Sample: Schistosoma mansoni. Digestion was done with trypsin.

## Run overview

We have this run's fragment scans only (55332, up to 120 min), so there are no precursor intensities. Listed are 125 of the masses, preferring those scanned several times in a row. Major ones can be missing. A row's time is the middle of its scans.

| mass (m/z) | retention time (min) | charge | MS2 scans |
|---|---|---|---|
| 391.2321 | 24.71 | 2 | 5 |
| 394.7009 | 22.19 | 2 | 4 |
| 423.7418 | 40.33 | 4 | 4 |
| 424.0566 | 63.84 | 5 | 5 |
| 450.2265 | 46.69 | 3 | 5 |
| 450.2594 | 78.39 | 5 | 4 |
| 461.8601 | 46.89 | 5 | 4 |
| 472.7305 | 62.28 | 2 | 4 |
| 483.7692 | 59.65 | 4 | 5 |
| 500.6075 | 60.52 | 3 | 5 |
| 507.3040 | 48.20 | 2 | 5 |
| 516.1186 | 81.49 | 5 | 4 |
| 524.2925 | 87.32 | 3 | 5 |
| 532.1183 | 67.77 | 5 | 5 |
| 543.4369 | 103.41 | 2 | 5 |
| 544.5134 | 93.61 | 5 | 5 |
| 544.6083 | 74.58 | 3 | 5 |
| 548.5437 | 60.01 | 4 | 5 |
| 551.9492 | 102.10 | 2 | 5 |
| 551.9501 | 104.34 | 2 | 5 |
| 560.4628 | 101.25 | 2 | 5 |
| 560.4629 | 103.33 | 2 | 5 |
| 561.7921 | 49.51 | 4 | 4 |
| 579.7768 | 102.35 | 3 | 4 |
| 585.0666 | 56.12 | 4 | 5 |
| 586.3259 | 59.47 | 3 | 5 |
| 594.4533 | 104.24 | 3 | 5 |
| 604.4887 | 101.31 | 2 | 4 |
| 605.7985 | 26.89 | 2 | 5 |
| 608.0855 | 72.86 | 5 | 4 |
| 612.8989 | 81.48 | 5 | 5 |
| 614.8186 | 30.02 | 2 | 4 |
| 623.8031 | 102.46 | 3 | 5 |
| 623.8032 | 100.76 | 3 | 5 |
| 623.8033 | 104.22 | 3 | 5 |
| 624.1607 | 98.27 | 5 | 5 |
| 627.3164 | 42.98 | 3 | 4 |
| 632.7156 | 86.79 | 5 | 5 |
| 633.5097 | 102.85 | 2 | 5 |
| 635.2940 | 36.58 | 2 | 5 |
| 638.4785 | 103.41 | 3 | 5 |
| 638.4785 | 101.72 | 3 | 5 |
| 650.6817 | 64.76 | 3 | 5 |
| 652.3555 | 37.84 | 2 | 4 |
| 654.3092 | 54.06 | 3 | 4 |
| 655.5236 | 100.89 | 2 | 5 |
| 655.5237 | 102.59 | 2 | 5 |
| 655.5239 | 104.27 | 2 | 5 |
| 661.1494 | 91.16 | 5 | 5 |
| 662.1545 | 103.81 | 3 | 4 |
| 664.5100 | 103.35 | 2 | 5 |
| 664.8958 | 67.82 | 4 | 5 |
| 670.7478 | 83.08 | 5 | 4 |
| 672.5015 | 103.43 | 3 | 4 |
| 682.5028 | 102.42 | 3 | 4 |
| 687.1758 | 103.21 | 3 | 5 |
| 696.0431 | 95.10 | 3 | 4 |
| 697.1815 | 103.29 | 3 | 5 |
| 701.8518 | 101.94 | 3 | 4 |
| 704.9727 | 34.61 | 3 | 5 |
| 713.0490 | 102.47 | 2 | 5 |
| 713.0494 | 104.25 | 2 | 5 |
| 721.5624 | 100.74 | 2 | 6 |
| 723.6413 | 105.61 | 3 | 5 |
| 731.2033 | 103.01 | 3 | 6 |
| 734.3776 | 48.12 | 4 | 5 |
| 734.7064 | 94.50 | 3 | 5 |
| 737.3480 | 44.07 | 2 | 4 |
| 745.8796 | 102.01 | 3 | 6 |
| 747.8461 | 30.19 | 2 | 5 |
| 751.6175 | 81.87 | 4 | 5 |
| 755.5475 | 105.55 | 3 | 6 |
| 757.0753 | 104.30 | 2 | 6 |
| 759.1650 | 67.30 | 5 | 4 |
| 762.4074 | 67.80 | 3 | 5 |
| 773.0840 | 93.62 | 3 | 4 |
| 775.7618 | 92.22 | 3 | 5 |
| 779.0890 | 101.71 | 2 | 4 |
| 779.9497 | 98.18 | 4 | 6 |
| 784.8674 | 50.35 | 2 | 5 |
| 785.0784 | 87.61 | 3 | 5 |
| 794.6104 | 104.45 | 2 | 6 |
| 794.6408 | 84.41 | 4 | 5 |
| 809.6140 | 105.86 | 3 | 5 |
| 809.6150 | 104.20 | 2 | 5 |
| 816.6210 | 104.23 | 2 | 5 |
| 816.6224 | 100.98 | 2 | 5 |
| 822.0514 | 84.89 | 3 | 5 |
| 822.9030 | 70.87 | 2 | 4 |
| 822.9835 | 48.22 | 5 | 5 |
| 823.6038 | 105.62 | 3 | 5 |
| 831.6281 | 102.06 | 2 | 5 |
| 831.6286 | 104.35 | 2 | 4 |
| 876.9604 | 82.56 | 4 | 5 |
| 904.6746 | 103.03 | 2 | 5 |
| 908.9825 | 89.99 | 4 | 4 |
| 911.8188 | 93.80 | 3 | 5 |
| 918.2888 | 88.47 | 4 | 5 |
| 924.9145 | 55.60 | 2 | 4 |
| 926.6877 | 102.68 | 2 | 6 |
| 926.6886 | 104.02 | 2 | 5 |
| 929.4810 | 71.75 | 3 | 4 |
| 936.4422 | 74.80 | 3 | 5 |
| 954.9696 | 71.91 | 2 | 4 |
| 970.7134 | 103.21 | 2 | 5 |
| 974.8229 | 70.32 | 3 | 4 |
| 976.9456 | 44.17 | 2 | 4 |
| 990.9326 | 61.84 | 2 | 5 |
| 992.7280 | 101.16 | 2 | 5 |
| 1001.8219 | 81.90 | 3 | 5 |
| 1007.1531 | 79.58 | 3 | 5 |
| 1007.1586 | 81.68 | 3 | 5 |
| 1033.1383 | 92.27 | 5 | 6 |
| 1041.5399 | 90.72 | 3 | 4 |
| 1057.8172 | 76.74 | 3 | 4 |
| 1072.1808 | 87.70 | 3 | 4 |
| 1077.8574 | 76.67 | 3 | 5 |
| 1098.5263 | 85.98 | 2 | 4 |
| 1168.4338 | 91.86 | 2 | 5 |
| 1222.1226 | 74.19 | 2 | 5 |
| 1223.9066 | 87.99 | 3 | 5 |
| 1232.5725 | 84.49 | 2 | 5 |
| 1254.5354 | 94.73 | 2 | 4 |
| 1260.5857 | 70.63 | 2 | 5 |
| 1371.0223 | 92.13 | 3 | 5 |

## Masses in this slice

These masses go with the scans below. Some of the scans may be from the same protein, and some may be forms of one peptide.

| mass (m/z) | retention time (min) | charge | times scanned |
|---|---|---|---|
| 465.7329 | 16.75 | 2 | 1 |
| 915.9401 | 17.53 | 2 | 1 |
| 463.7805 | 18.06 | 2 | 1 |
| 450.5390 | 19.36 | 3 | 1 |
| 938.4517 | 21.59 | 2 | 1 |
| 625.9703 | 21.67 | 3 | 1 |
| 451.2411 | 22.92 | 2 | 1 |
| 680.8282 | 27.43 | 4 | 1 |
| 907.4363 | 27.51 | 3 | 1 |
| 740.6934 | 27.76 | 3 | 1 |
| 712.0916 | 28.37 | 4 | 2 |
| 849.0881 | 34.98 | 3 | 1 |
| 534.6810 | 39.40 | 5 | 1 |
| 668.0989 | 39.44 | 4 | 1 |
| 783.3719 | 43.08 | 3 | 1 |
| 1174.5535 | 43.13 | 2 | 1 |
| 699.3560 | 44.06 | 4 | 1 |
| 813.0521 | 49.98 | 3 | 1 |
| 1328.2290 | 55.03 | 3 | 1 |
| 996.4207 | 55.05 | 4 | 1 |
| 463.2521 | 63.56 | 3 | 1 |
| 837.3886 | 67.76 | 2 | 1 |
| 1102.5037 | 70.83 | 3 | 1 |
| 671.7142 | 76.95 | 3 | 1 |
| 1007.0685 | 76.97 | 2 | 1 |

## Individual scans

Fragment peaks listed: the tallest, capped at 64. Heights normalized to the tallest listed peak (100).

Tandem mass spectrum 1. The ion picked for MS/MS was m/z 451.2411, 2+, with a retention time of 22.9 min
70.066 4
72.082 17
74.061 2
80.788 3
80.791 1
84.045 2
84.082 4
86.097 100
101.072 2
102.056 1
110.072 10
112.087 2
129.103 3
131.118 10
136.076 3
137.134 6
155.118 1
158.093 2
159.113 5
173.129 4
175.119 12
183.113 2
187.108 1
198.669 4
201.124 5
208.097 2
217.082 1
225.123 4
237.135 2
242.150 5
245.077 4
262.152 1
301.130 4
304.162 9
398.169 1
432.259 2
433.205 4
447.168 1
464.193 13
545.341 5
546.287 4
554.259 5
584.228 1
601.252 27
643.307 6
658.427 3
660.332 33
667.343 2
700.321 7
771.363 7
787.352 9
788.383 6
Labelled peaks: 84.045 (imm E-H2O), 86.097 (imm L/I), 101.072 (imm Q), 102.056 (imm E), 112.087 (imm R-NH3), 158.093 (y1-NH3+), 175.119 (y1+), 225.123 (b2-NH3+), 242.150 (b2+), 304.162 (y2+), 433.205 (y3+), 546.287 (y4+), 643.307 (y5-NH3+), 660.332 (y5+), 771.363 (y6-NH3+), 788.383 (y6+)
Best hit: IQNLEER - 99%
Protein: Coronin (A0A3Q0KCF9)

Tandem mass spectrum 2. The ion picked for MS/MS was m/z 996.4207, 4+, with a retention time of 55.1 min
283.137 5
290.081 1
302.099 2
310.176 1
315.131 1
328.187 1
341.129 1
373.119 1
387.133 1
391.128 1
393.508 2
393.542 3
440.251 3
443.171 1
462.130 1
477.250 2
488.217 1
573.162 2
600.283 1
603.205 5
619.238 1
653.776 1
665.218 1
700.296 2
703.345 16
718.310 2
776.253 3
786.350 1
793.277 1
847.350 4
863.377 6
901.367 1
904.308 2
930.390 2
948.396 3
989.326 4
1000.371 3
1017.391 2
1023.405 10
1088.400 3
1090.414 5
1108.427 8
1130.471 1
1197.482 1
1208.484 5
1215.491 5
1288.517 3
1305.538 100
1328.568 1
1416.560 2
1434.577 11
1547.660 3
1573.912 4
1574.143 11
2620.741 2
Labelled peaks: 283.137 (int PGQ), 290.081 (int C[Carbamidomethyl]E), 302.099 (int GED), 310.176 (b3-H2O+), 315.131 (int EGQ), 328.187 (b3+), 373.119 (int C[Carbamidomethyl]ET-H2O), 387.133 (int C[Carbamidomethyl]PE), 391.128 (int C[Carbamidomethyl]ET), 440.251 (int PTLQ), 443.171 (int PGQC[Carbamidomethyl]), 462.130 (int C[Carbamidomethyl]GED), 477.250 (y4+), 488.217 (b4+), 600.283 (int PTLQC[Carbamidomethyl]), 603.205 (int PGQC[Carbamidomethyl]C[Carbamidomethyl]), 700.296 (b6-H2O+), 703.345 (y6+), 718.310 (b6+), 847.350 (b7+), 863.377 (y7+), 930.390 (b8-H2O+), 948.396 (b8+), 1023.405 (y8+), 1090.414 (b9-H2O+), 1108.427 (b9+), 1208.484 (y10+), 1288.517 (b11-H2O+), 1305.538 (y11+), 1416.560 (y12-H2O+), 1434.577 (y12+), 1547.660 (b13+)
Best hit: EVVC[Carbamidomethyl]ETETC[Carbamidomethyl]PTLQC[Carbamidomethyl]GEDEGQLLEPGQC[Carbamidomethyl]C[Carbamidomethyl]PEC[Carbamidomethyl]VAK - 90%
Protein: Putative collagen alpha-1(V) chain (A0A3Q0KS63)

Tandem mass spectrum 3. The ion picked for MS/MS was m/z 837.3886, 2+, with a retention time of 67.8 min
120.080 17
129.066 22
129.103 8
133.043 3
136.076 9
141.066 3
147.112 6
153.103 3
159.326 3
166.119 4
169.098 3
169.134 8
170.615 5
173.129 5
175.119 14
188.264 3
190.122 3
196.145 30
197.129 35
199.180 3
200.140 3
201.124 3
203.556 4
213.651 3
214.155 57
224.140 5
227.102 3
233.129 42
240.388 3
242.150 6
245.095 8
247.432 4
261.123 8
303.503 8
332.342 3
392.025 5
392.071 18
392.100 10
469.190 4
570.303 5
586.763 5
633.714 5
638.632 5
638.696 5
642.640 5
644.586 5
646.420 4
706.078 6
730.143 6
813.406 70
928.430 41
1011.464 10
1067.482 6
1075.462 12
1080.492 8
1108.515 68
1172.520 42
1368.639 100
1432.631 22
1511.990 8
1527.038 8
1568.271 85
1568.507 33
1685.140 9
Labelled peaks: 120.080 (imm F), 136.076 (imm Y), 175.119 (y1+), 214.155 (a2+), 224.140 (b2-H2O+), 242.150 (b2+), 570.303 (y4+), 586.763 (y9++), 813.406 (y6+), 928.430 (y7+), 1011.464 (y8-CH4SO+), 1075.462 (y8+), 1108.515 (y9-CH4SO+), 1172.520 (y9+), 1368.639 (y11-CH4SO+), 1432.631 (y11+)
Best hit: QIPYPM[Oxidation]DGWFFTR - 90%
Protein: very-long-chain enoyl-CoA reductase (G4LY75)

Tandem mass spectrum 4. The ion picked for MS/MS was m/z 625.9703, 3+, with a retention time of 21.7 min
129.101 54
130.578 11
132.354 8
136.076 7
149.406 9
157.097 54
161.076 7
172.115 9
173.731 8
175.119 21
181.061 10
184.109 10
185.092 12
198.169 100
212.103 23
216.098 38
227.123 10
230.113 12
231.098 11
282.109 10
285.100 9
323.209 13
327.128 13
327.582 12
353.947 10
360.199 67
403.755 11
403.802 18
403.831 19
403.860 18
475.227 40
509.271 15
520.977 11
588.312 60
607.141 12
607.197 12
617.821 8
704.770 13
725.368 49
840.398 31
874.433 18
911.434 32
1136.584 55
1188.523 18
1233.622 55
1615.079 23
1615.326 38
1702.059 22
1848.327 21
Labelled peaks: 157.097 (a2+), 175.119 (y1+), 184.109 (int PN-CO), 185.092 (b2+), 212.103 (int PN), 216.098 (int NT), 231.098 (int TE), 282.109 (b3-NH3+), 323.209 (int PPK), 360.199 (y3+), 475.227 (y4+), 509.271 (int PPKAD), 588.312 (y5+), 725.368 (y6+), 840.398 (y7+), 911.434 (y8+), 1136.584 (y10+)
Best hit: SPNTENPPKADHLDANR - 99%
Protein: Coronin (A0A3Q0KCF9)

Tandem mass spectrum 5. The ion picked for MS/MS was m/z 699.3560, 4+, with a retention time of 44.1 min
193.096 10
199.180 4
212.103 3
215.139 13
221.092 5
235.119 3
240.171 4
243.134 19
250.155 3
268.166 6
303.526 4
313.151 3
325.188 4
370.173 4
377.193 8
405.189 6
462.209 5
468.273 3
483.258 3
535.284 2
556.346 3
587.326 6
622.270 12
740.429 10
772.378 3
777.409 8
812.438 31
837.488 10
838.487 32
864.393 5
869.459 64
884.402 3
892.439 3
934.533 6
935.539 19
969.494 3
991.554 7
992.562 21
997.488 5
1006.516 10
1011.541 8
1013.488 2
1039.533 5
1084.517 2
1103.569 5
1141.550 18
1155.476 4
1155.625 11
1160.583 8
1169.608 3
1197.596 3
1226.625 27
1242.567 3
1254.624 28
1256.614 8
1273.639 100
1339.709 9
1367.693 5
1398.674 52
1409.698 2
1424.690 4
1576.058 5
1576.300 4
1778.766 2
Labelled peaks: 235.119 (int PH), 240.171 (a3+), 250.155 (b3-H2O+), 268.166 (b3+), 313.151 (int P[Oxidation]GAA), 325.188 (b4+), 370.173 (int P[Oxidation]GAAG), 405.189 (int P[Oxidation]GPH), 462.209 (int P[Oxidation]GPHG), 483.258 (int P[Oxidation]GAAGI), 587.326 (y6+), 812.438 (y8+), 869.459 (y9+), 1006.516 (y10+), 1011.541 (a11+), 1039.533 (b11+), 1103.569 (y11+), 1160.583 (y12+), 1226.625 (y26-H2O++), 1256.614 (y13-NH3+), 1273.639 (y13+)
Best hit: GPLGSIGRP[Oxidation]GMP[Oxidation]GAAGIP[Oxidation]GPHGPQGGQGLR - 30%; or GPLGSIGRPGM[Oxidation]P[Oxidation]GAAGIP[Oxidation]GPHGPQGGQGLR - 10%
Protein: Putative collagen alpha-1(V) chain (A0A3Q0KS63), if the peptide is right

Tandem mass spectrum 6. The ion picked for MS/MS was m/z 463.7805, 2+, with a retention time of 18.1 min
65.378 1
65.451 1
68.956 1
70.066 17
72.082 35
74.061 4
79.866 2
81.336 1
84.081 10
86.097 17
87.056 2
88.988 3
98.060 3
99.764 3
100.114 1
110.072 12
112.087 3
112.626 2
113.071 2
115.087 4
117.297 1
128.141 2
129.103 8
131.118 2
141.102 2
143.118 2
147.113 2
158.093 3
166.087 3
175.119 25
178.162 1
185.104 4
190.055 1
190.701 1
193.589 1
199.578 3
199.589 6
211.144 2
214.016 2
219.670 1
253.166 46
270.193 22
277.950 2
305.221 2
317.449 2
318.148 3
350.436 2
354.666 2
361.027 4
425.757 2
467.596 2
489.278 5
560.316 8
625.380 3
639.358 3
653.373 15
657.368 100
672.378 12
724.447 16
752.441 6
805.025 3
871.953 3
Labelled peaks: 70.066 (imm P), 72.082 (imm V), 86.097 (imm L/I), 112.087 (imm R-NH3), 158.093 (y1-NH3+), 175.119 (y1+), 253.166 (b2-NH3+), 270.193 (b2+), 489.278 (y5+), 560.316 (y6+), 625.380 (a7+), 639.358 (y7-H2O+), 653.373 (b7+), 657.368 (y7+), 724.447 (a8+), 752.441 (b8+)
Best hit: LRPAGSAVR - 99%
Protein: very-long-chain enoyl-CoA reductase (G4LY75)

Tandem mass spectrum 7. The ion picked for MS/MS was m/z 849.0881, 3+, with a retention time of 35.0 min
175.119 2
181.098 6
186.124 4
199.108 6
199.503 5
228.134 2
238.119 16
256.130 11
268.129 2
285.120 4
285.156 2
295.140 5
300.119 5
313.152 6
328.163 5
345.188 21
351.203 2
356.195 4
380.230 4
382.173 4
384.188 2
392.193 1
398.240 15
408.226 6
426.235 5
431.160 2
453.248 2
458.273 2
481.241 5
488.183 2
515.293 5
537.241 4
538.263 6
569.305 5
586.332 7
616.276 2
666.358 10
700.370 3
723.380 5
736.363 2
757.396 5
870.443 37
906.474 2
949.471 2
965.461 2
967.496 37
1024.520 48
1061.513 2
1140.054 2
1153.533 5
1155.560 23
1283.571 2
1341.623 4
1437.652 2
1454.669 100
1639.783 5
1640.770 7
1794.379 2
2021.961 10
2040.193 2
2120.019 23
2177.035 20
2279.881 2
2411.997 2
Labelled peaks: 175.119 (y1+), 181.098 (int PT-H2O), 186.124 (int GK), 199.108 (int PT), 238.119 (int GPT-H2O), 256.130 (int GPT), 268.129 (int GPP[Oxidation]), 285.120 (int P[Oxidation]GN), 285.156 (y6-NH3++), 300.119 (int P[Oxidation]GE), 313.152 (int GPTG), 328.163 (y3-NH3+), 345.188 (y3+), 351.203 (b4-H2O+), 356.195 (int GKP[Oxidation]G), 382.173 (int PP[Oxidation]GN), 384.188 (int P[Oxidation]GNV), 398.240 (a5+), 408.226 (b5-H2O+), 426.235 (b5+), 431.160 (int P[Oxidation]GEM), 458.273 (y4+), 481.241 (int PP[Oxidation]GNV), 488.183 (int P[Oxidation]GEMG), 515.293 (y5+), 538.263 (int PP[Oxidation]GNVG), 569.305 (y6-NH3+), 586.332 (y6+), 700.370 (y7+), 757.396 (y8+), 870.443 (y9+), 906.474 (b10+), 967.496 (y10+), 1024.520 (y11+), 1155.560 (y12+), 1341.623 (y14+), 1437.652 (y15-NH3+), 1454.669 (y15+), 1639.783 (y17+), 2120.019 (y22+), 2177.035 (y23+)
Best hit: IGPTGPP[Oxidation]GNVGKP[Oxidation]GEMGPP[Oxidation]GNAGLP[Oxidation]GR - 70%
Protein: Putative collagen alpha-1(V) chain (A0A3Q0KS63), if the peptide is right

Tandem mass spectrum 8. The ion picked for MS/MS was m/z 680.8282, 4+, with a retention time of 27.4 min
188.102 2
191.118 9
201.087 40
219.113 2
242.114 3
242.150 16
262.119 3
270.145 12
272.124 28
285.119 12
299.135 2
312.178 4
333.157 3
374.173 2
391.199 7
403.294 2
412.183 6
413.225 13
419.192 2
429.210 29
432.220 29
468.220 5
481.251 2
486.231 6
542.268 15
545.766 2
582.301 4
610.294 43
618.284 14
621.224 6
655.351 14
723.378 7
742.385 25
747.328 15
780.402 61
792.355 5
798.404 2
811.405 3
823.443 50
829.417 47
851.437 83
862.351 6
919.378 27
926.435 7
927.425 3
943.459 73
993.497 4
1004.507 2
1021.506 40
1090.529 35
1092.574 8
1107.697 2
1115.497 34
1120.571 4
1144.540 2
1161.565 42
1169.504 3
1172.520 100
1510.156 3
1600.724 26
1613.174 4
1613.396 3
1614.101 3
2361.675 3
Labelled peaks: 242.114 (int GAP[Oxidation]), 242.150 (int IGA), 270.145 (int P[Oxidation]GV), 272.124 (int VGD), 285.119 (int P[Oxidation]GN), 299.135 (int GAP[Oxidation]G), 432.220 (y4+), 481.251 (b5+), 582.301 (a6+), 610.294 (b6+), 618.284 (y6+), 723.378 (b7+), 747.328 (y7+), 780.402 (b8+), 792.355 (y16-NH3++), 823.443 (a9+), 851.437 (b9+), 862.351 (y8+), 919.378 (y9+), 926.435 (y19-H2O++), 1021.506 (b11+), 1092.574 (a12+), 1120.571 (b12+), 1600.724 (y16+)
Best hit: RGPP[Oxidation]GEIGAP[Oxidation]GVP[Oxidation]GNKGP[Oxidation]VGDEGEP[Oxidation]GSR - 35%
Protein: Putative collagen alpha-1(V) chain (A0A3Q0KS63), if the peptide is right

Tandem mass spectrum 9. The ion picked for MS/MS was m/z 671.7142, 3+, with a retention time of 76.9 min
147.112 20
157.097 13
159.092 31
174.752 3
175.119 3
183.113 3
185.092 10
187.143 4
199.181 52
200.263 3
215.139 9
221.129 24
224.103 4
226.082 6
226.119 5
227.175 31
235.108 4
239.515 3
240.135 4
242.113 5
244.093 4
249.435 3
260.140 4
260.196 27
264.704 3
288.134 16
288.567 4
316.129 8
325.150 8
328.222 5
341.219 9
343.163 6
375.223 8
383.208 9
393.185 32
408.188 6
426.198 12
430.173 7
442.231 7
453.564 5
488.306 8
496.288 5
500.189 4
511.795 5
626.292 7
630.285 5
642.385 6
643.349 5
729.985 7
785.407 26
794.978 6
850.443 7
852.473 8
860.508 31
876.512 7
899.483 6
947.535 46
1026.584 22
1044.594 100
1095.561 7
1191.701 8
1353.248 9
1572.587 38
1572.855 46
Labelled peaks: 147.112 (y1+), 157.097 (int PS-CO), 159.092 (imm W), 185.092 (int PS), 187.143 (int LT-CO), 199.181 (a2+), 215.139 (int LT), 224.103 (int PSG-H2O), 226.082 (int EN-H2O), 227.175 (b2+), 242.113 (int PSG), 244.093 (int EN), 260.140 (int TW-CO), 260.196 (y2+), 288.134 (int TW), 316.129 (int WE), 325.150 (int ENV-H2O), 328.222 (int LLT), 343.163 (int ENV), 375.223 (y3+), 430.173 (int WEN), 488.306 (y4+), 860.508 (y8+), 947.535 (y9+), 1026.584 (y10-H2O+), 1044.594 (y10+)
Best hit: LLLTWENVPSGTTILDLK - 99%
Protein: very-long-chain enoyl-CoA reductase (G4LY75)

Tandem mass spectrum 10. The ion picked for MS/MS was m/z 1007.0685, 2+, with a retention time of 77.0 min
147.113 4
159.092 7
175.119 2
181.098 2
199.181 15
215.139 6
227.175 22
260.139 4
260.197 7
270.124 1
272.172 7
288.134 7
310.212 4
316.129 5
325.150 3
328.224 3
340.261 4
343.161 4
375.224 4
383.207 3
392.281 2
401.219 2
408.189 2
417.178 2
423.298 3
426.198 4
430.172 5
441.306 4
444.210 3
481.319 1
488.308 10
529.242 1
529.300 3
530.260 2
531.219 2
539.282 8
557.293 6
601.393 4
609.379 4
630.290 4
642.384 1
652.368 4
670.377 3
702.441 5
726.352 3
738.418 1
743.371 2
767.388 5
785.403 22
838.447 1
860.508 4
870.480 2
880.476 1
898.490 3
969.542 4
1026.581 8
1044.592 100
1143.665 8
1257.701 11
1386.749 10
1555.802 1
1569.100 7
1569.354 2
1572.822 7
The same neutral mass as scan 9, in a different charge state and at about the same time. The peaks in common include that scan's b2+, y1+, y2+, y3+, y4+, y8+ and y10+.
Labelled peaks: 147.113 (y1+), 159.092 (imm W), 199.181 (a2+), 215.139 (int LT), 227.175 (b2+), 260.139 (int TW-CO), 260.197 (y2+), 270.124 (int TW-H2O), 288.134 (int TW), 310.212 (int LLT-H2O), 316.129 (int WE), 325.150 (int ENV-H2O), 328.224 (int LLT), 340.261 (b3+), 343.161 (int ENV), 375.224 (y3+), 383.207 (int LTW-H2O), 401.219 (int LTW), 417.178 (int TWE), 423.298 (b4-H2O+), 430.172 (int WEN), 441.306 (b4+), 444.210 (int PSGTT), 488.308 (y4+), 529.242 (int WENV), 530.260 (int LTWE), 531.219 (int TWEN), 557.293 (int PSGTTI), 601.393 (y5+), 609.379 (b5-H2O+), 702.441 (y6+), 738.418 (b6-H2O+), 860.508 (y8+), 870.480 (b7+), 969.542 (b8+), 1026.581 (y10-H2O+), 1044.592 (y10+), 1143.665 (y11+), 1257.701 (y12+), 1386.749 (y13+), 1555.802 (y14-NH3+), 1572.822 (y14+)
Best hit: LLLTWENVPSGTTILDLK - 99%
Protein: very-long-chain enoyl-CoA reductase (G4LY75)

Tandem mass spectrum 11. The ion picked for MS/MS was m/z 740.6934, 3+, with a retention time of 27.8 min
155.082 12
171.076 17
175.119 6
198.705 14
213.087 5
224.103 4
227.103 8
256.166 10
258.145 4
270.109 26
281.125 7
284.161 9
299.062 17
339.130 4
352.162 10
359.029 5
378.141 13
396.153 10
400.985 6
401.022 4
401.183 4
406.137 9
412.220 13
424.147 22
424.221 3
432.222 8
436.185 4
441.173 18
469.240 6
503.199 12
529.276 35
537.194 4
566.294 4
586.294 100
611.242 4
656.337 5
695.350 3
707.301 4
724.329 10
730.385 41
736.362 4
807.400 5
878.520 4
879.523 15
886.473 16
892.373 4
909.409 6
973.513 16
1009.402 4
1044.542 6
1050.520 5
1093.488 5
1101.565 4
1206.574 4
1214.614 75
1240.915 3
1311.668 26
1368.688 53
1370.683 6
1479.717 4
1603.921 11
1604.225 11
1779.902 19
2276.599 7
Labelled peaks: 155.082 (b2+), 171.076 (int P[Oxidation]G), 175.119 (y1+), 213.087 (int PD), 227.103 (int P[Oxidation]P[Oxidation]), 270.109 (b3+), 284.161 (int P[Oxidation]GI), 412.220 (int P[Oxidation]GIQ), 424.147 (b5-NH3+), 432.222 (y4+), 441.173 (b5+), 469.240 (int P[Oxidation]GIQG), 537.194 (b6-NH3+), 566.294 (int P[Oxidation]GIQGP), 611.242 (b7+), 656.337 (y14++), 707.301 (b8-NH3+), 724.329 (b8+), 730.385 (y7+), 886.473 (y9+), 892.373 (b10-NH3+), 909.409 (b10+), 973.513 (y10+), 1044.542 (y11+), 1101.565 (y12+), 1214.614 (y13+), 1311.668 (y14+), 1368.688 (y15+), 1479.717 (y16-NH3+), 1779.902 (y19+)
Best hit: GPDGNP[Oxidation]GIQGPP[Oxidation]GASGVKGP[Oxidation]P[Oxidation]GSR - 75%
Protein: Putative collagen alpha-1(V) chain (A0A3Q0KS63), if the peptide is right

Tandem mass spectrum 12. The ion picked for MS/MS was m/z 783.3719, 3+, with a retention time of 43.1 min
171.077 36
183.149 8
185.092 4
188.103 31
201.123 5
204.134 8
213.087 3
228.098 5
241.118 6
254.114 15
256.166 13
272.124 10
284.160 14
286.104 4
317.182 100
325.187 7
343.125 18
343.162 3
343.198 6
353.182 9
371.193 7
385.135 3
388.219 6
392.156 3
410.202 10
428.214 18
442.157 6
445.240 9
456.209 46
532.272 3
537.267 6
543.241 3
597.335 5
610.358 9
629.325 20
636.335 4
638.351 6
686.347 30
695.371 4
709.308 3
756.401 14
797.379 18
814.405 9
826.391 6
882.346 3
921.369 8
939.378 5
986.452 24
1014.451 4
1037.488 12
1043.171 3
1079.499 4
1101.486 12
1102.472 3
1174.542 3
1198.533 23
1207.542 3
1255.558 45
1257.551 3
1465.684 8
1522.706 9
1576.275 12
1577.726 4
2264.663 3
Labelled peaks: 171.077 (int P[Oxidation]G), 185.092 (int PS), 201.123 (int TV), 204.134 (y2+), 213.087 (int PD), 254.114 (int P[Oxidation]GT-H2O), 272.124 (int P[Oxidation]GT), 284.160 (int P[Oxidation]GL), 286.104 (b3+), 317.182 (y3+), 325.187 (int GPIG), 343.125 (b4+), 371.193 (y4-NH3+), 385.135 (int PDGD), 388.219 (y4+), 428.214 (y5-NH3+), 445.240 (y5+), 456.209 (b5+), 532.272 (y6+), 537.267 (int PIGPDG), 629.325 (y7+), 686.347 (y8+), 709.308 (b8-H2O+), 797.379 (y9-NH3+), 814.405 (y9+), 826.391 (b9+), 986.452 (y11+), 1101.486 (y12+), 1198.533 (y13+), 1255.558 (y14+), 1465.684 (y16+), 1522.706 (y17+)
Best hit: GDP[Oxidation]GLP[Oxidation]GTVGPIGPDGDQGPSGAP[Oxidation]GK - 70%
Protein: Putative collagen alpha-1(V) chain (A0A3Q0KS63), if the peptide is right

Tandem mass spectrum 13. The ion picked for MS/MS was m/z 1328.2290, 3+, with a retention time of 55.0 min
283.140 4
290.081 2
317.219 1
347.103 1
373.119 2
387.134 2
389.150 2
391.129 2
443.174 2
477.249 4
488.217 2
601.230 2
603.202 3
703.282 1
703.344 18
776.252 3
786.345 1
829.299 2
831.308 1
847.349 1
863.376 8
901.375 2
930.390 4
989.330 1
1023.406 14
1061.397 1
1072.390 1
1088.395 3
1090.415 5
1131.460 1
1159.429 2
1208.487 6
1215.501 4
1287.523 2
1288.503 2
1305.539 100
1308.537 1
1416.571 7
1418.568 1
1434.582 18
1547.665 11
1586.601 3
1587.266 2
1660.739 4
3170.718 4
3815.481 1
Same neutral mass as scan 2, at another charge and at about the same time. Recurring here: that scan's b13+, y4+, y6+, y7+, y8+, y10+, y11+ and y12+.
Labelled peaks: 283.140 (int PGQ), 290.081 (int C[Carbamidomethyl]E), 317.219 (y3+), 347.103 (int C[Carbamidomethyl]GE), 373.119 (int C[Carbamidomethyl]ET-H2O), 387.134 (int C[Carbamidomethyl]PE), 389.150 (int VC[Carbamidomethyl]E), 391.129 (int C[Carbamidomethyl]ET), 477.249 (y4+), 488.217 (b4+), 603.202 (int PGQC[Carbamidomethyl]C[Carbamidomethyl]), 703.344 (y6+), 847.349 (b7+), 863.376 (y7+), 930.390 (b8-H2O+), 1023.406 (y8+), 1090.415 (b9-H2O+), 1208.487 (y10+), 1287.523 (y11-H2O+), 1305.539 (y11+), 1416.571 (y12-H2O+), 1434.582 (y12+), 1547.665 (b13+), 1660.739 (y14+)
Best hit: EVVC[Carbamidomethyl]ETETC[Carbamidomethyl]PTLQC[Carbamidomethyl]GEDEGQLLEPGQC[Carbamidomethyl]C[Carbamidomethyl]PEC[Carbamidomethyl]VAK - 90%
Protein: Putative collagen alpha-1(V) chain (A0A3Q0KS63)

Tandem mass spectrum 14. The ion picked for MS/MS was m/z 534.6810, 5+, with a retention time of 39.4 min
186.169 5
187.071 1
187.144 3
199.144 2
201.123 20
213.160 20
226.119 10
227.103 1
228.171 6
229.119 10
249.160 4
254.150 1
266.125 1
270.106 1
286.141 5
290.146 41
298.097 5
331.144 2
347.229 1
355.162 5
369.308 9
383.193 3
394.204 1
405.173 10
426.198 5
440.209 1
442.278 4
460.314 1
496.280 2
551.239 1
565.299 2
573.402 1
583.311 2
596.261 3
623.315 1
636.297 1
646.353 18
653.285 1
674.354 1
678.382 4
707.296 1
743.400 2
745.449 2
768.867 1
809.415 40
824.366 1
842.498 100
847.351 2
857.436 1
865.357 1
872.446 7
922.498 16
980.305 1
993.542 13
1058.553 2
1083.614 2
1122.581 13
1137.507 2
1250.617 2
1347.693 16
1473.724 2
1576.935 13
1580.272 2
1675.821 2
Labelled peaks: 187.071 (int EG), 201.123 (int VE-CO), 213.160 (b2+), 226.119 (int PQ), 229.119 (int VE), 266.125 (int HQ), 286.141 (int VEG), 290.146 (y2+), 298.097 (int C[Carbamidomethyl]H), 331.144 (int GIC[Carbamidomethyl]), 355.162 (int PQE), 405.173 (y3+), 426.198 (int PQEA), 646.353 (y5+), 674.354 (y11++), 809.415 (y6+), 857.436 (y22+++), 922.498 (y7+), 993.542 (y8+), 1122.581 (y9+), 1347.693 (y11+)
Best hit: VIVEGIC[Carbamidomethyl]HQGTKPQEAIYIKDDR - 99%
Protein: Coronin (A0A3Q0KCF9)
Another precursor seems to contribute: VKPGDIISIK, charge 2, m/z 535.34; its peaks: 228.171 (b2+), 347.229 (y3+), 460.314 (y4+), 573.402 (y5+), 745.449 (y7+), 842.498 (y8+)

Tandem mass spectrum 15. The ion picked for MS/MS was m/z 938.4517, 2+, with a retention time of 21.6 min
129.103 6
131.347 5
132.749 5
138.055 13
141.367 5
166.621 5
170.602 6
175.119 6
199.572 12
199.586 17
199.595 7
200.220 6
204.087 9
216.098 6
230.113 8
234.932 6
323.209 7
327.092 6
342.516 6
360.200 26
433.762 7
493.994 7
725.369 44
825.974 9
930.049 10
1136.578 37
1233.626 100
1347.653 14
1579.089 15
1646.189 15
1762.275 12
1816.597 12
Same neutral mass as scan 4, at another charge and at about the same time. The peaks in common include that scan's y1+, y3+, y6+ and y10+.
Labelled peaks: 175.119 (y1+), 216.098 (int NT), 323.209 (int PPK), 360.200 (y3+), 725.369 (y6+), 1136.578 (y10+), 1233.626 (y11+), 1347.653 (y12+)
Best hit: SPNTENPPKADHLDANR - 90%
Protein: Coronin (A0A3Q0KCF9)

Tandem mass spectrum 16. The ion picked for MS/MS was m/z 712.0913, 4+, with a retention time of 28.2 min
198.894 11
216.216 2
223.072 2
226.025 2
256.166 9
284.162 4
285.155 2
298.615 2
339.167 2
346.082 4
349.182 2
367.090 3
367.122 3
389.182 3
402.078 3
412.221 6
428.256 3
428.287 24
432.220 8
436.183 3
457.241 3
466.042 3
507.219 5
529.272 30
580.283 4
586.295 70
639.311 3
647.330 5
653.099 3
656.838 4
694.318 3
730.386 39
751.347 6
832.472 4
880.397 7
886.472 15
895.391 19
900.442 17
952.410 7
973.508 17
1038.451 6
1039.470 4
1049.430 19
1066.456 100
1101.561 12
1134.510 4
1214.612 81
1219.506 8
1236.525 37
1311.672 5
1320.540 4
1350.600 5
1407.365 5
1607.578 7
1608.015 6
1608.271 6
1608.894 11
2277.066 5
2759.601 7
Labelled peaks: 284.162 (int P[Oxidation]GI), 339.167 (int PP[Oxidation]GA), 412.221 (int P[Oxidation]GIQ), 432.220 (y4+), 580.283 (int PRGPDG), 647.330 (y14-H2O++), 730.386 (y7+), 886.472 (y9+), 895.391 (b9+), 952.410 (b10+), 973.508 (y10+), 1049.430 (b11-NH3+), 1066.456 (b11+), 1101.561 (y12+), 1214.612 (y13+), 1219.506 (b13-NH3+), 1236.525 (b13+), 1311.672 (y14+)
Best hit: GEEGPRGPDGNP[Oxidation]GIQGPP[Oxidation]GASGVKGP[Oxidation]P[Oxidation]GSR - 40%
Protein: Putative collagen alpha-1(V) chain (A0A3Q0KS63), if the peptide is right

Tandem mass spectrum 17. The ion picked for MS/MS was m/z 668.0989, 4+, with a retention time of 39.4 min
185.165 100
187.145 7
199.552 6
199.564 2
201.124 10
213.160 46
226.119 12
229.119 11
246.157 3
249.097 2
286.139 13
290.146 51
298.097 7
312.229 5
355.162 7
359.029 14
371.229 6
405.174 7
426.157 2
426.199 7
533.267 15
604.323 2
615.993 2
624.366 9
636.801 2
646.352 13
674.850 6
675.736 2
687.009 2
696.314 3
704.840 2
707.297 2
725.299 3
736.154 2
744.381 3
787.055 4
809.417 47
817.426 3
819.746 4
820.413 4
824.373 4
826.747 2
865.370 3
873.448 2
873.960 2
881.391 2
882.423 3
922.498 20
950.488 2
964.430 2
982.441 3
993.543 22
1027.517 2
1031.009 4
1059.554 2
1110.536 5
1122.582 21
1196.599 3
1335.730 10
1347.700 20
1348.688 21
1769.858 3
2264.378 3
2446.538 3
The same neutral mass as scan 14, at another charge and at about the same time. Shared peaks include scan 14's y2+, y3+, y5+, y6+, y7+, y8+, y9+ and y11+.
Labelled peaks: 185.165 (a2+), 201.124 (int VE-CO), 213.160 (b2+), 226.119 (int PQ), 229.119 (int VE), 286.139 (int VEG), 290.146 (y2+), 298.097 (int C[Carbamidomethyl]H), 312.229 (b3+), 355.162 (int PQE), 405.174 (y3+), 426.157 (int C[Carbamidomethyl]HQ), 426.199 (int PQEA), 533.267 (y4+), 646.352 (y5+), 687.009 (y17+++), 809.417 (y6+), 817.426 (y14++), 819.746 (y21+++), 922.498 (y7+), 993.543 (y8+), 1122.582 (y9+), 1347.700 (y11+)
Best hit: VIVEGIC[Carbamidomethyl]HQGTKPQEAIYIKDDR - 99%
Protein: Coronin (A0A3Q0KCF9)

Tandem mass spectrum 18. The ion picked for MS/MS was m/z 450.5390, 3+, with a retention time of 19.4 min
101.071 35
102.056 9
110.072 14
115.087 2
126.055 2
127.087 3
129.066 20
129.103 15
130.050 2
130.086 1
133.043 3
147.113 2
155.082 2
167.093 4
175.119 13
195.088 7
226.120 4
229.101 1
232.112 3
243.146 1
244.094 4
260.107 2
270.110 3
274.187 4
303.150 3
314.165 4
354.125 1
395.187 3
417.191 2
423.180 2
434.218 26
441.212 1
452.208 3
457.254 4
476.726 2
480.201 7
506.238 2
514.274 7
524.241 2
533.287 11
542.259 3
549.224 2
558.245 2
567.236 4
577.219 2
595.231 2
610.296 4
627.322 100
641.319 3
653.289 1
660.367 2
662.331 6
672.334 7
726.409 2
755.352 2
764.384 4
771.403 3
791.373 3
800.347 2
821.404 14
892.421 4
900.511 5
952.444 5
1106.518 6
Labelled peaks: 101.071 (a2+), 110.072 (imm H), 127.087 (int GP-CO), 129.066 (b2+), 155.082 (int GP), 167.093 (int GH-CO), 175.119 (y1+), 195.088 (int GH), 226.120 (int PQ), 229.101 (int PM), 244.094 (b3+), 270.110 (int DGP), 314.165 (y6++), 423.180 (int PMGH), 457.254 (y4+), 476.726 (y9++), 514.274 (y5+), 610.296 (y6-NH3+), 627.322 (y6+), 764.384 (y7+), 821.404 (y8+), 952.444 (y9+), 1106.518 (y11+)
Best hit: GADGPMGHP[Oxidation]GPQGR - 65%
Protein: Putative collagen alpha-1(V) chain (A0A3Q0KS63), if the peptide is right

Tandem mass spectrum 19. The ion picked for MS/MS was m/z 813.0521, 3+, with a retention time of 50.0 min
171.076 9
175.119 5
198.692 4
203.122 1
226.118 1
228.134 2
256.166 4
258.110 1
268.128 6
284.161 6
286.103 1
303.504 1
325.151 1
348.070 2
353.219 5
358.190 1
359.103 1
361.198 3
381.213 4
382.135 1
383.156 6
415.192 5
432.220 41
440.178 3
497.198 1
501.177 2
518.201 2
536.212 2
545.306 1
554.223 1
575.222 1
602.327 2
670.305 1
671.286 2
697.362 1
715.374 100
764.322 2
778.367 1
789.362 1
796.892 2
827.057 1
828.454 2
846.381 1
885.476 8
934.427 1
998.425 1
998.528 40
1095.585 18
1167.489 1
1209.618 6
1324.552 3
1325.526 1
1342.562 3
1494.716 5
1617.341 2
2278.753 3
Labelled peaks: 171.076 (int P[Oxidation]G), 175.119 (y1+), 258.110 (int P[Oxidation]GS), 268.128 (int GPP[Oxidation]), 284.161 (int P[Oxidation]GL), 286.103 (int P[Oxidation]GD), 325.151 (int GPP[Oxidation]G), 358.190 (y7++), 381.213 (int PP[Oxidation]GL), 383.156 (int PP[Oxidation]GD), 415.192 (y4-NH3+), 432.220 (y4+), 440.178 (int PP[Oxidation]GDG), 497.198 (int PP[Oxidation]GDGG), 501.177 (b6-NH3+), 518.201 (b6+), 545.306 (y5+), 575.222 (b7+), 602.327 (y6+), 670.305 (b8-H2O+), 671.286 (b8-NH3+), 697.362 (y7-H2O+), 715.374 (y7+), 789.362 (b9+), 828.454 (y8+), 846.381 (b10+), 885.476 (y9+), 998.528 (y10+), 1095.585 (y11+), 1209.618 (y13+), 1324.552 (b16-H2O+), 1325.526 (b16-NH3+), 1342.562 (b16+), 1494.716 (y16+)
Best hit: GASGNMGLTGPP[Oxidation]GDGGPP[Oxidation]GLP[Oxidation]GIP[Oxidation]GSR - 70%
Protein: Putative collagen alpha-1(V) chain (A0A3Q0KS63), if the peptide is right

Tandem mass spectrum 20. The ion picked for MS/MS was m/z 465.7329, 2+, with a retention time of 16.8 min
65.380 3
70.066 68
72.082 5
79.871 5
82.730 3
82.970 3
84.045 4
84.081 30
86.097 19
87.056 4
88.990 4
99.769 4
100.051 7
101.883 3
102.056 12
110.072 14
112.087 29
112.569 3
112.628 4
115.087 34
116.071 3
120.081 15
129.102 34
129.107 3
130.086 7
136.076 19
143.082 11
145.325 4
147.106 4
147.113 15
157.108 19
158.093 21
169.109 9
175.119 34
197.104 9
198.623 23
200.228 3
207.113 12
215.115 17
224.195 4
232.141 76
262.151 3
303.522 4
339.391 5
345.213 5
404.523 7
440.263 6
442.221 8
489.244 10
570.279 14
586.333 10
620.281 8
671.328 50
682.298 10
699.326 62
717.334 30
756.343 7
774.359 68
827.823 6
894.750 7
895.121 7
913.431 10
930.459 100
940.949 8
Labelled peaks: 70.066 (imm P), 84.045 (imm E-H2O), 102.056 (imm E), 112.087 (imm R-NH3), 157.108 (y1-H2O+), 158.093 (y1-NH3+), 175.119 (y1+), 197.104 (b2-NH3+), 215.115 (y2-NH3+), 232.141 (y2+), 442.221 (b4+), 489.244 (y5+), 570.279 (b6+), 620.281 (y6+), 671.328 (a7+), 682.298 (b7-NH3+), 699.326 (b7+), 717.334 (y7+), 756.343 (b8+), 774.359 (y8+), 930.459 (prec+)
Best hit: RGPMGAEGR - 99%
Protein: Putative collagen alpha-1(V) chain (A0A3Q0KS63)

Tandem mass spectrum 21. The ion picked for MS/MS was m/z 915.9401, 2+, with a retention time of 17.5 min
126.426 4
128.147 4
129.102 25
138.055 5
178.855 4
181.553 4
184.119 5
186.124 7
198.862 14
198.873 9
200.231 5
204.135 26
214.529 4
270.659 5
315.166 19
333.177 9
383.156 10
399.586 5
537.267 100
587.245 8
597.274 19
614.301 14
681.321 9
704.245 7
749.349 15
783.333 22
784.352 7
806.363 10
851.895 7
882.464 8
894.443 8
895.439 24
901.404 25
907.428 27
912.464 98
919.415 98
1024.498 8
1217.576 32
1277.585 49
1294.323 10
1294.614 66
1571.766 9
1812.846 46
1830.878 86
Labelled peaks: 129.102 (y1-H2O+), 186.124 (y2-H2O+), 204.135 (y2+), 315.166 (y3-H2O+), 333.177 (y3+), 383.156 (int P[Oxidation]GPD), 537.267 (y5+), 587.245 (int P[Oxidation]GPDGF), 597.274 (b6-NH3+), 614.301 (b6+), 749.349 (y7+), 806.363 (y8+), 895.439 (b9-NH3+), 901.404 (y9-H2O+), 907.428 (prec-NH3++), 912.464 (b9+), 919.415 (y9+), 1217.576 (y12+), 1277.585 (b13-NH3+), 1294.614 (b13+), 1830.878 (prec+)
Best hit: QGSQGRP[Oxidation]GKP[Oxidation]GPDGFEGK - 30%
Protein: Putative collagen alpha-1(V) chain (A0A3Q0KS63), if the peptide is right

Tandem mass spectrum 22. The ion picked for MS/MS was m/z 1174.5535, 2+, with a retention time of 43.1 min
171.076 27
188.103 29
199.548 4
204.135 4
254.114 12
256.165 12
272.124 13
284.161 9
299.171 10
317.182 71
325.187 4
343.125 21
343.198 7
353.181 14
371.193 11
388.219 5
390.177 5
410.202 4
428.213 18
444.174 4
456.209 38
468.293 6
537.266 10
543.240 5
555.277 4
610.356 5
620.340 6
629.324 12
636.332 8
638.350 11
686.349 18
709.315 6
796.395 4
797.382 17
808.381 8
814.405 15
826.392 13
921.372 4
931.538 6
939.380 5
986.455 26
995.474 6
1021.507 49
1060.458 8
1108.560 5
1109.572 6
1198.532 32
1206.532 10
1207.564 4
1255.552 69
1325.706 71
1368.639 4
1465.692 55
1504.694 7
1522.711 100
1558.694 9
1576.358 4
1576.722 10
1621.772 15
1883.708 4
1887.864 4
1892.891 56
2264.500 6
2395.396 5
Labelled peaks: 171.076 (int P[Oxidation]G), 204.135 (y2+), 254.114 (int P[Oxidation]GT-H2O), 272.124 (int P[Oxidation]GT), 284.161 (int P[Oxidation]GL), 299.171 (y3-H2O+), 317.182 (y3+), 325.187 (int GPIG), 343.125 (b4+), 371.193 (y4-NH3+), 388.219 (y4+), 428.213 (y5-NH3+), 456.209 (b5+), 537.266 (int PIGPDG), 555.277 (int P[Oxidation]GLP[Oxidation]GT), 629.324 (y7+), 686.349 (y8+), 709.315 (b8-H2O+), 796.395 (y9-H2O+), 797.382 (y9-NH3+), 808.381 (b9-H2O+), 814.405 (y9+), 826.392 (b9+), 986.455 (y11+), 1198.532 (y13+), 1255.552 (y14+), 1368.639 (y15+), 1465.692 (y16+), 1504.694 (y17-H2O+), 1522.711 (y17+), 1621.772 (y18+), 1892.891 (y21+)
Best hit: GDP[Oxidation]GLP[Oxidation]GTVGPIGPDGDQGPSGAP[Oxidation]GK - 70%
Protein: Putative collagen alpha-1(V) chain (A0A3Q0KS63), if the peptide is right

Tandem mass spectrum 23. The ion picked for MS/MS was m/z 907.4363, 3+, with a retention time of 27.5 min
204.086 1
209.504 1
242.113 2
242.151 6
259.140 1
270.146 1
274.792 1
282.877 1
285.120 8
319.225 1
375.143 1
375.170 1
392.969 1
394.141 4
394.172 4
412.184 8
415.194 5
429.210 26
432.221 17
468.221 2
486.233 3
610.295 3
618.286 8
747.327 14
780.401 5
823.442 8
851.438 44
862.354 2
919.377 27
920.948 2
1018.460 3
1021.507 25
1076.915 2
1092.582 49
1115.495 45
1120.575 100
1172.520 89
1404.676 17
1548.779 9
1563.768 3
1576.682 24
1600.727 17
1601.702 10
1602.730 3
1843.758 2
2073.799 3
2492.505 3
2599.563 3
Labelled peaks: 242.113 (int GAP[Oxidation]), 242.151 (int IGA), 270.146 (int P[Oxidation]GV), 285.120 (int P[Oxidation]GN), 415.194 (y4-NH3+), 432.221 (y4+), 610.295 (b6+), 618.286 (y6+), 747.327 (y7+), 780.401 (b8+), 823.442 (a9+), 851.438 (b9+), 862.354 (y8+), 919.377 (y9+), 1021.507 (b11+), 1092.582 (a12+), 1120.575 (b12+), 1404.676 (b15+), 1600.727 (y16+)
Best hit: RGPP[Oxidation]GEIGAP[Oxidation]GVP[Oxidation]GNKGP[Oxidation]VGDEGEP[Oxidation]GSR - 35%
Protein: Putative collagen alpha-1(V) chain (A0A3Q0KS63), if the peptide is right

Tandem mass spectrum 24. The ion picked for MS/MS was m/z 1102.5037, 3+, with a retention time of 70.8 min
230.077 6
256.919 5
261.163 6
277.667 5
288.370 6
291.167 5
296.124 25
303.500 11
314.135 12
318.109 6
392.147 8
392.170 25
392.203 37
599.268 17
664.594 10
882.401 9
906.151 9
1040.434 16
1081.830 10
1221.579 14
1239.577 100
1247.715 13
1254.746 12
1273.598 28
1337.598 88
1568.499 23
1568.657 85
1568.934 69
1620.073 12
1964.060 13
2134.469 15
Labelled peaks: 291.167 (y3+), 296.124 (int PDT-H2O), 314.135 (int PDT), 599.268 (int PDTIGD), 1040.434 (y9+), 1221.579 (b10-H2O+), 1239.577 (b10+), 1273.598 (y12-CH4SO+), 1337.598 (y12+)
Best hit: KSELFQDDLYPDTIGDMPSLTADEWM[Oxidation]SGK - 60%
Protein: Coronin (A0A3Q0KCF9), if the peptide is right

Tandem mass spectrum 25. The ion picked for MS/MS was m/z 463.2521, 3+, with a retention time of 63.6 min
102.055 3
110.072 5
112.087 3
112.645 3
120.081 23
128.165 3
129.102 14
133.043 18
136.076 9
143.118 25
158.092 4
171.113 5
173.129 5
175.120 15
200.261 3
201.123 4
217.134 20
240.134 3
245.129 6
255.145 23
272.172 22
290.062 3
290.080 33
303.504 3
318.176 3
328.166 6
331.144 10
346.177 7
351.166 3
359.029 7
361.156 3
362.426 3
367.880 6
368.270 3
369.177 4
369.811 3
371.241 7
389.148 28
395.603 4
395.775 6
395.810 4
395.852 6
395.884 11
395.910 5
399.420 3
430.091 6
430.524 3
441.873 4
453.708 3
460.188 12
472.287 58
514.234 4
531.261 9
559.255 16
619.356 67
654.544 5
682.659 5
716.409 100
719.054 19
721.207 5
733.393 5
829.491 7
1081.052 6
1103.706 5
Labelled peaks: 102.055 (imm E), 112.087 (imm R-NH3), 120.081 (imm F), 133.043 (imm C(cam)), 143.118 (a2+), 158.092 (y1-NH3+), 171.113 (b2+), 173.129 (int TV-CO), 175.120 (y1+), 201.123 (int TV), 217.134 (int PF-CO), 245.129 (int PF), 255.145 (y2-NH3+), 272.172 (y2+), 290.080 (int C[Carbamidomethyl]E), 328.166 (int PFT-H2O), 331.144 (b3+), 346.177 (int PFT), 371.241 (y3+), 389.148 (int C[Carbamidomethyl]EV), 460.188 (b4+), 472.287 (y4+), 531.261 (a5+), 559.255 (b5+), 619.356 (y5+), 716.409 (y6+), 829.491 (y7+)
Best hit: GLC[Carbamidomethyl]EVIPFTVPR - 99%
Protein: Coronin (A0A3Q0KCF9)

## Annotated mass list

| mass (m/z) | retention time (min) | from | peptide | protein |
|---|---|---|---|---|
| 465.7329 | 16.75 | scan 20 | RGPMGAEGR | Putative collagen alpha-1(V) chain (A0A3Q0KS63) |
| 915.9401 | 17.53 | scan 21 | QGSQGRP[Oxidation]GKP[Oxidation]GPDGFEGK (only a guess) | Putative collagen alpha-1(V) chain (A0A3Q0KS63), if the peptide is right |
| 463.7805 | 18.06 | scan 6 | LRPAGSAVR | very-long-chain enoyl-CoA reductase (G4LY75) |
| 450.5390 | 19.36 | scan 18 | GADGPMGHP[Oxidation]GPQGR (uncertain) | Putative collagen alpha-1(V) chain (A0A3Q0KS63), if the peptide is right |
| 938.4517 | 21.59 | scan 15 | SPNTENPPKADHLDANR | Coronin (A0A3Q0KCF9) |
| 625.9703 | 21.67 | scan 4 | SPNTENPPKADHLDANR | Coronin (A0A3Q0KCF9) |
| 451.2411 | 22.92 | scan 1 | IQNLEER | Coronin (A0A3Q0KCF9) |
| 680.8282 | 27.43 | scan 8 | RGPP[Oxidation]GEIGAP[Oxidation]GVP[Oxidation]GNKGP[Oxidation]VGDEGEP[Oxidation]GSR (only a guess) | Putative collagen alpha-1(V) chain (A0A3Q0KS63), if the peptide is right |
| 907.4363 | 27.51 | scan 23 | RGPP[Oxidation]GEIGAP[Oxidation]GVP[Oxidation]GNKGP[Oxidation]VGDEGEP[Oxidation]GSR (only a guess) | Putative collagen alpha-1(V) chain (A0A3Q0KS63), if the peptide is right |
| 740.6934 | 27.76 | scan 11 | GPDGNP[Oxidation]GIQGPP[Oxidation]GASGVKGP[Oxidation]P[Oxidation]GSR (uncertain) | Putative collagen alpha-1(V) chain (A0A3Q0KS63), if the peptide is right |
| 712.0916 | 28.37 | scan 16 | GEEGPRGPDGNP[Oxidation]GIQGPP[Oxidation]GASGVKGP[Oxidation]P[Oxidation]GSR (only a guess) | Putative collagen alpha-1(V) chain (A0A3Q0KS63), if the peptide is right |
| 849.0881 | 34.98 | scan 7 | IGPTGPP[Oxidation]GNVGKP[Oxidation]GEMGPP[Oxidation]GNAGLP[Oxidation]GR (uncertain) | Putative collagen alpha-1(V) chain (A0A3Q0KS63), if the peptide is right |
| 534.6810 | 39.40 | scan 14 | VIVEGIC[Carbamidomethyl]HQGTKPQEAIYIKDDR | Coronin (A0A3Q0KCF9) |
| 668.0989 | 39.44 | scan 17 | VIVEGIC[Carbamidomethyl]HQGTKPQEAIYIKDDR | Coronin (A0A3Q0KCF9) |
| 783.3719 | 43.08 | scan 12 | GDP[Oxidation]GLP[Oxidation]GTVGPIGPDGDQGPSGAP[Oxidation]GK (uncertain) | Putative collagen alpha-1(V) chain (A0A3Q0KS63), if the peptide is right |
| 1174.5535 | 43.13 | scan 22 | GDP[Oxidation]GLP[Oxidation]GTVGPIGPDGDQGPSGAP[Oxidation]GK (uncertain) | Putative collagen alpha-1(V) chain (A0A3Q0KS63), if the peptide is right |
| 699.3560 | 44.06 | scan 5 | GPLGSIGRP[Oxidation]GMP[Oxidation]GAAGIP[Oxidation]GPHGPQGGQGLR (only a guess) | Putative collagen alpha-1(V) chain (A0A3Q0KS63), if the peptide is right |
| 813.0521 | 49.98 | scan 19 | GASGNMGLTGPP[Oxidation]GDGGPP[Oxidation]GLP[Oxidation]GIP[Oxidation]GSR (uncertain) | Putative collagen alpha-1(V) chain (A0A3Q0KS63), if the peptide is right |
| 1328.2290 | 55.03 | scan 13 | EVVC[Carbamidomethyl]ETETC[Carbamidomethyl]PTLQC[Carbamidomethyl]GEDEGQLLEPGQC[Carbamidomethyl]C[Carbamidomethyl]PEC[Carbamidomethyl]VAK | Putative collagen alpha-1(V) chain (A0A3Q0KS63) |
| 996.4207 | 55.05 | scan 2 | EVVC[Carbamidomethyl]ETETC[Carbamidomethyl]PTLQC[Carbamidomethyl]GEDEGQLLEPGQC[Carbamidomethyl]C[Carbamidomethyl]PEC[Carbamidomethyl]VAK | Putative collagen alpha-1(V) chain (A0A3Q0KS63) |
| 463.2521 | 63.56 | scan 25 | GLC[Carbamidomethyl]EVIPFTVPR | Coronin (A0A3Q0KCF9) |
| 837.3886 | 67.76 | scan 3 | QIPYPM[Oxidation]DGWFFTR | very-long-chain enoyl-CoA reductase (G4LY75) |
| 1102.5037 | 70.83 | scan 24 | KSELFQDDLYPDTIGDMPSLTADEWM[Oxidation]SGK (uncertain) | Coronin (A0A3Q0KCF9), if the peptide is right |
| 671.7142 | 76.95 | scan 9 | LLLTWENVPSGTTILDLK | very-long-chain enoyl-CoA reductase (G4LY75) |
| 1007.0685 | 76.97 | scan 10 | LLLTWENVPSGTTILDLK | very-long-chain enoyl-CoA reductase (G4LY75) |

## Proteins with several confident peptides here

- Scans 1, 4, 14, 15, 17 and 25: 4 peptides of Coronin (A0A3Q0KCF9). These scans cover residues 204-226, 337-348, 438-454 and 508-514 of its 534 residues. Scan 24 may belong here too.
- Scans 2, 13 and 20: 2 peptides of Putative collagen alpha-1(V) chain (A0A3Q0KS63). These scans cover residues 31-64 and 636-644 of its 1540 residues. Scans 5, 7, 8, 11, 12, 16, 18, 19, 21, 22 and 23 may belong here too.
- Scans 3, 6, 9 and 10: 3 peptides of very-long-chain enoyl-CoA reductase (G4LY75). These scans cover residues 13-30 and 219-240 of its 310 residues.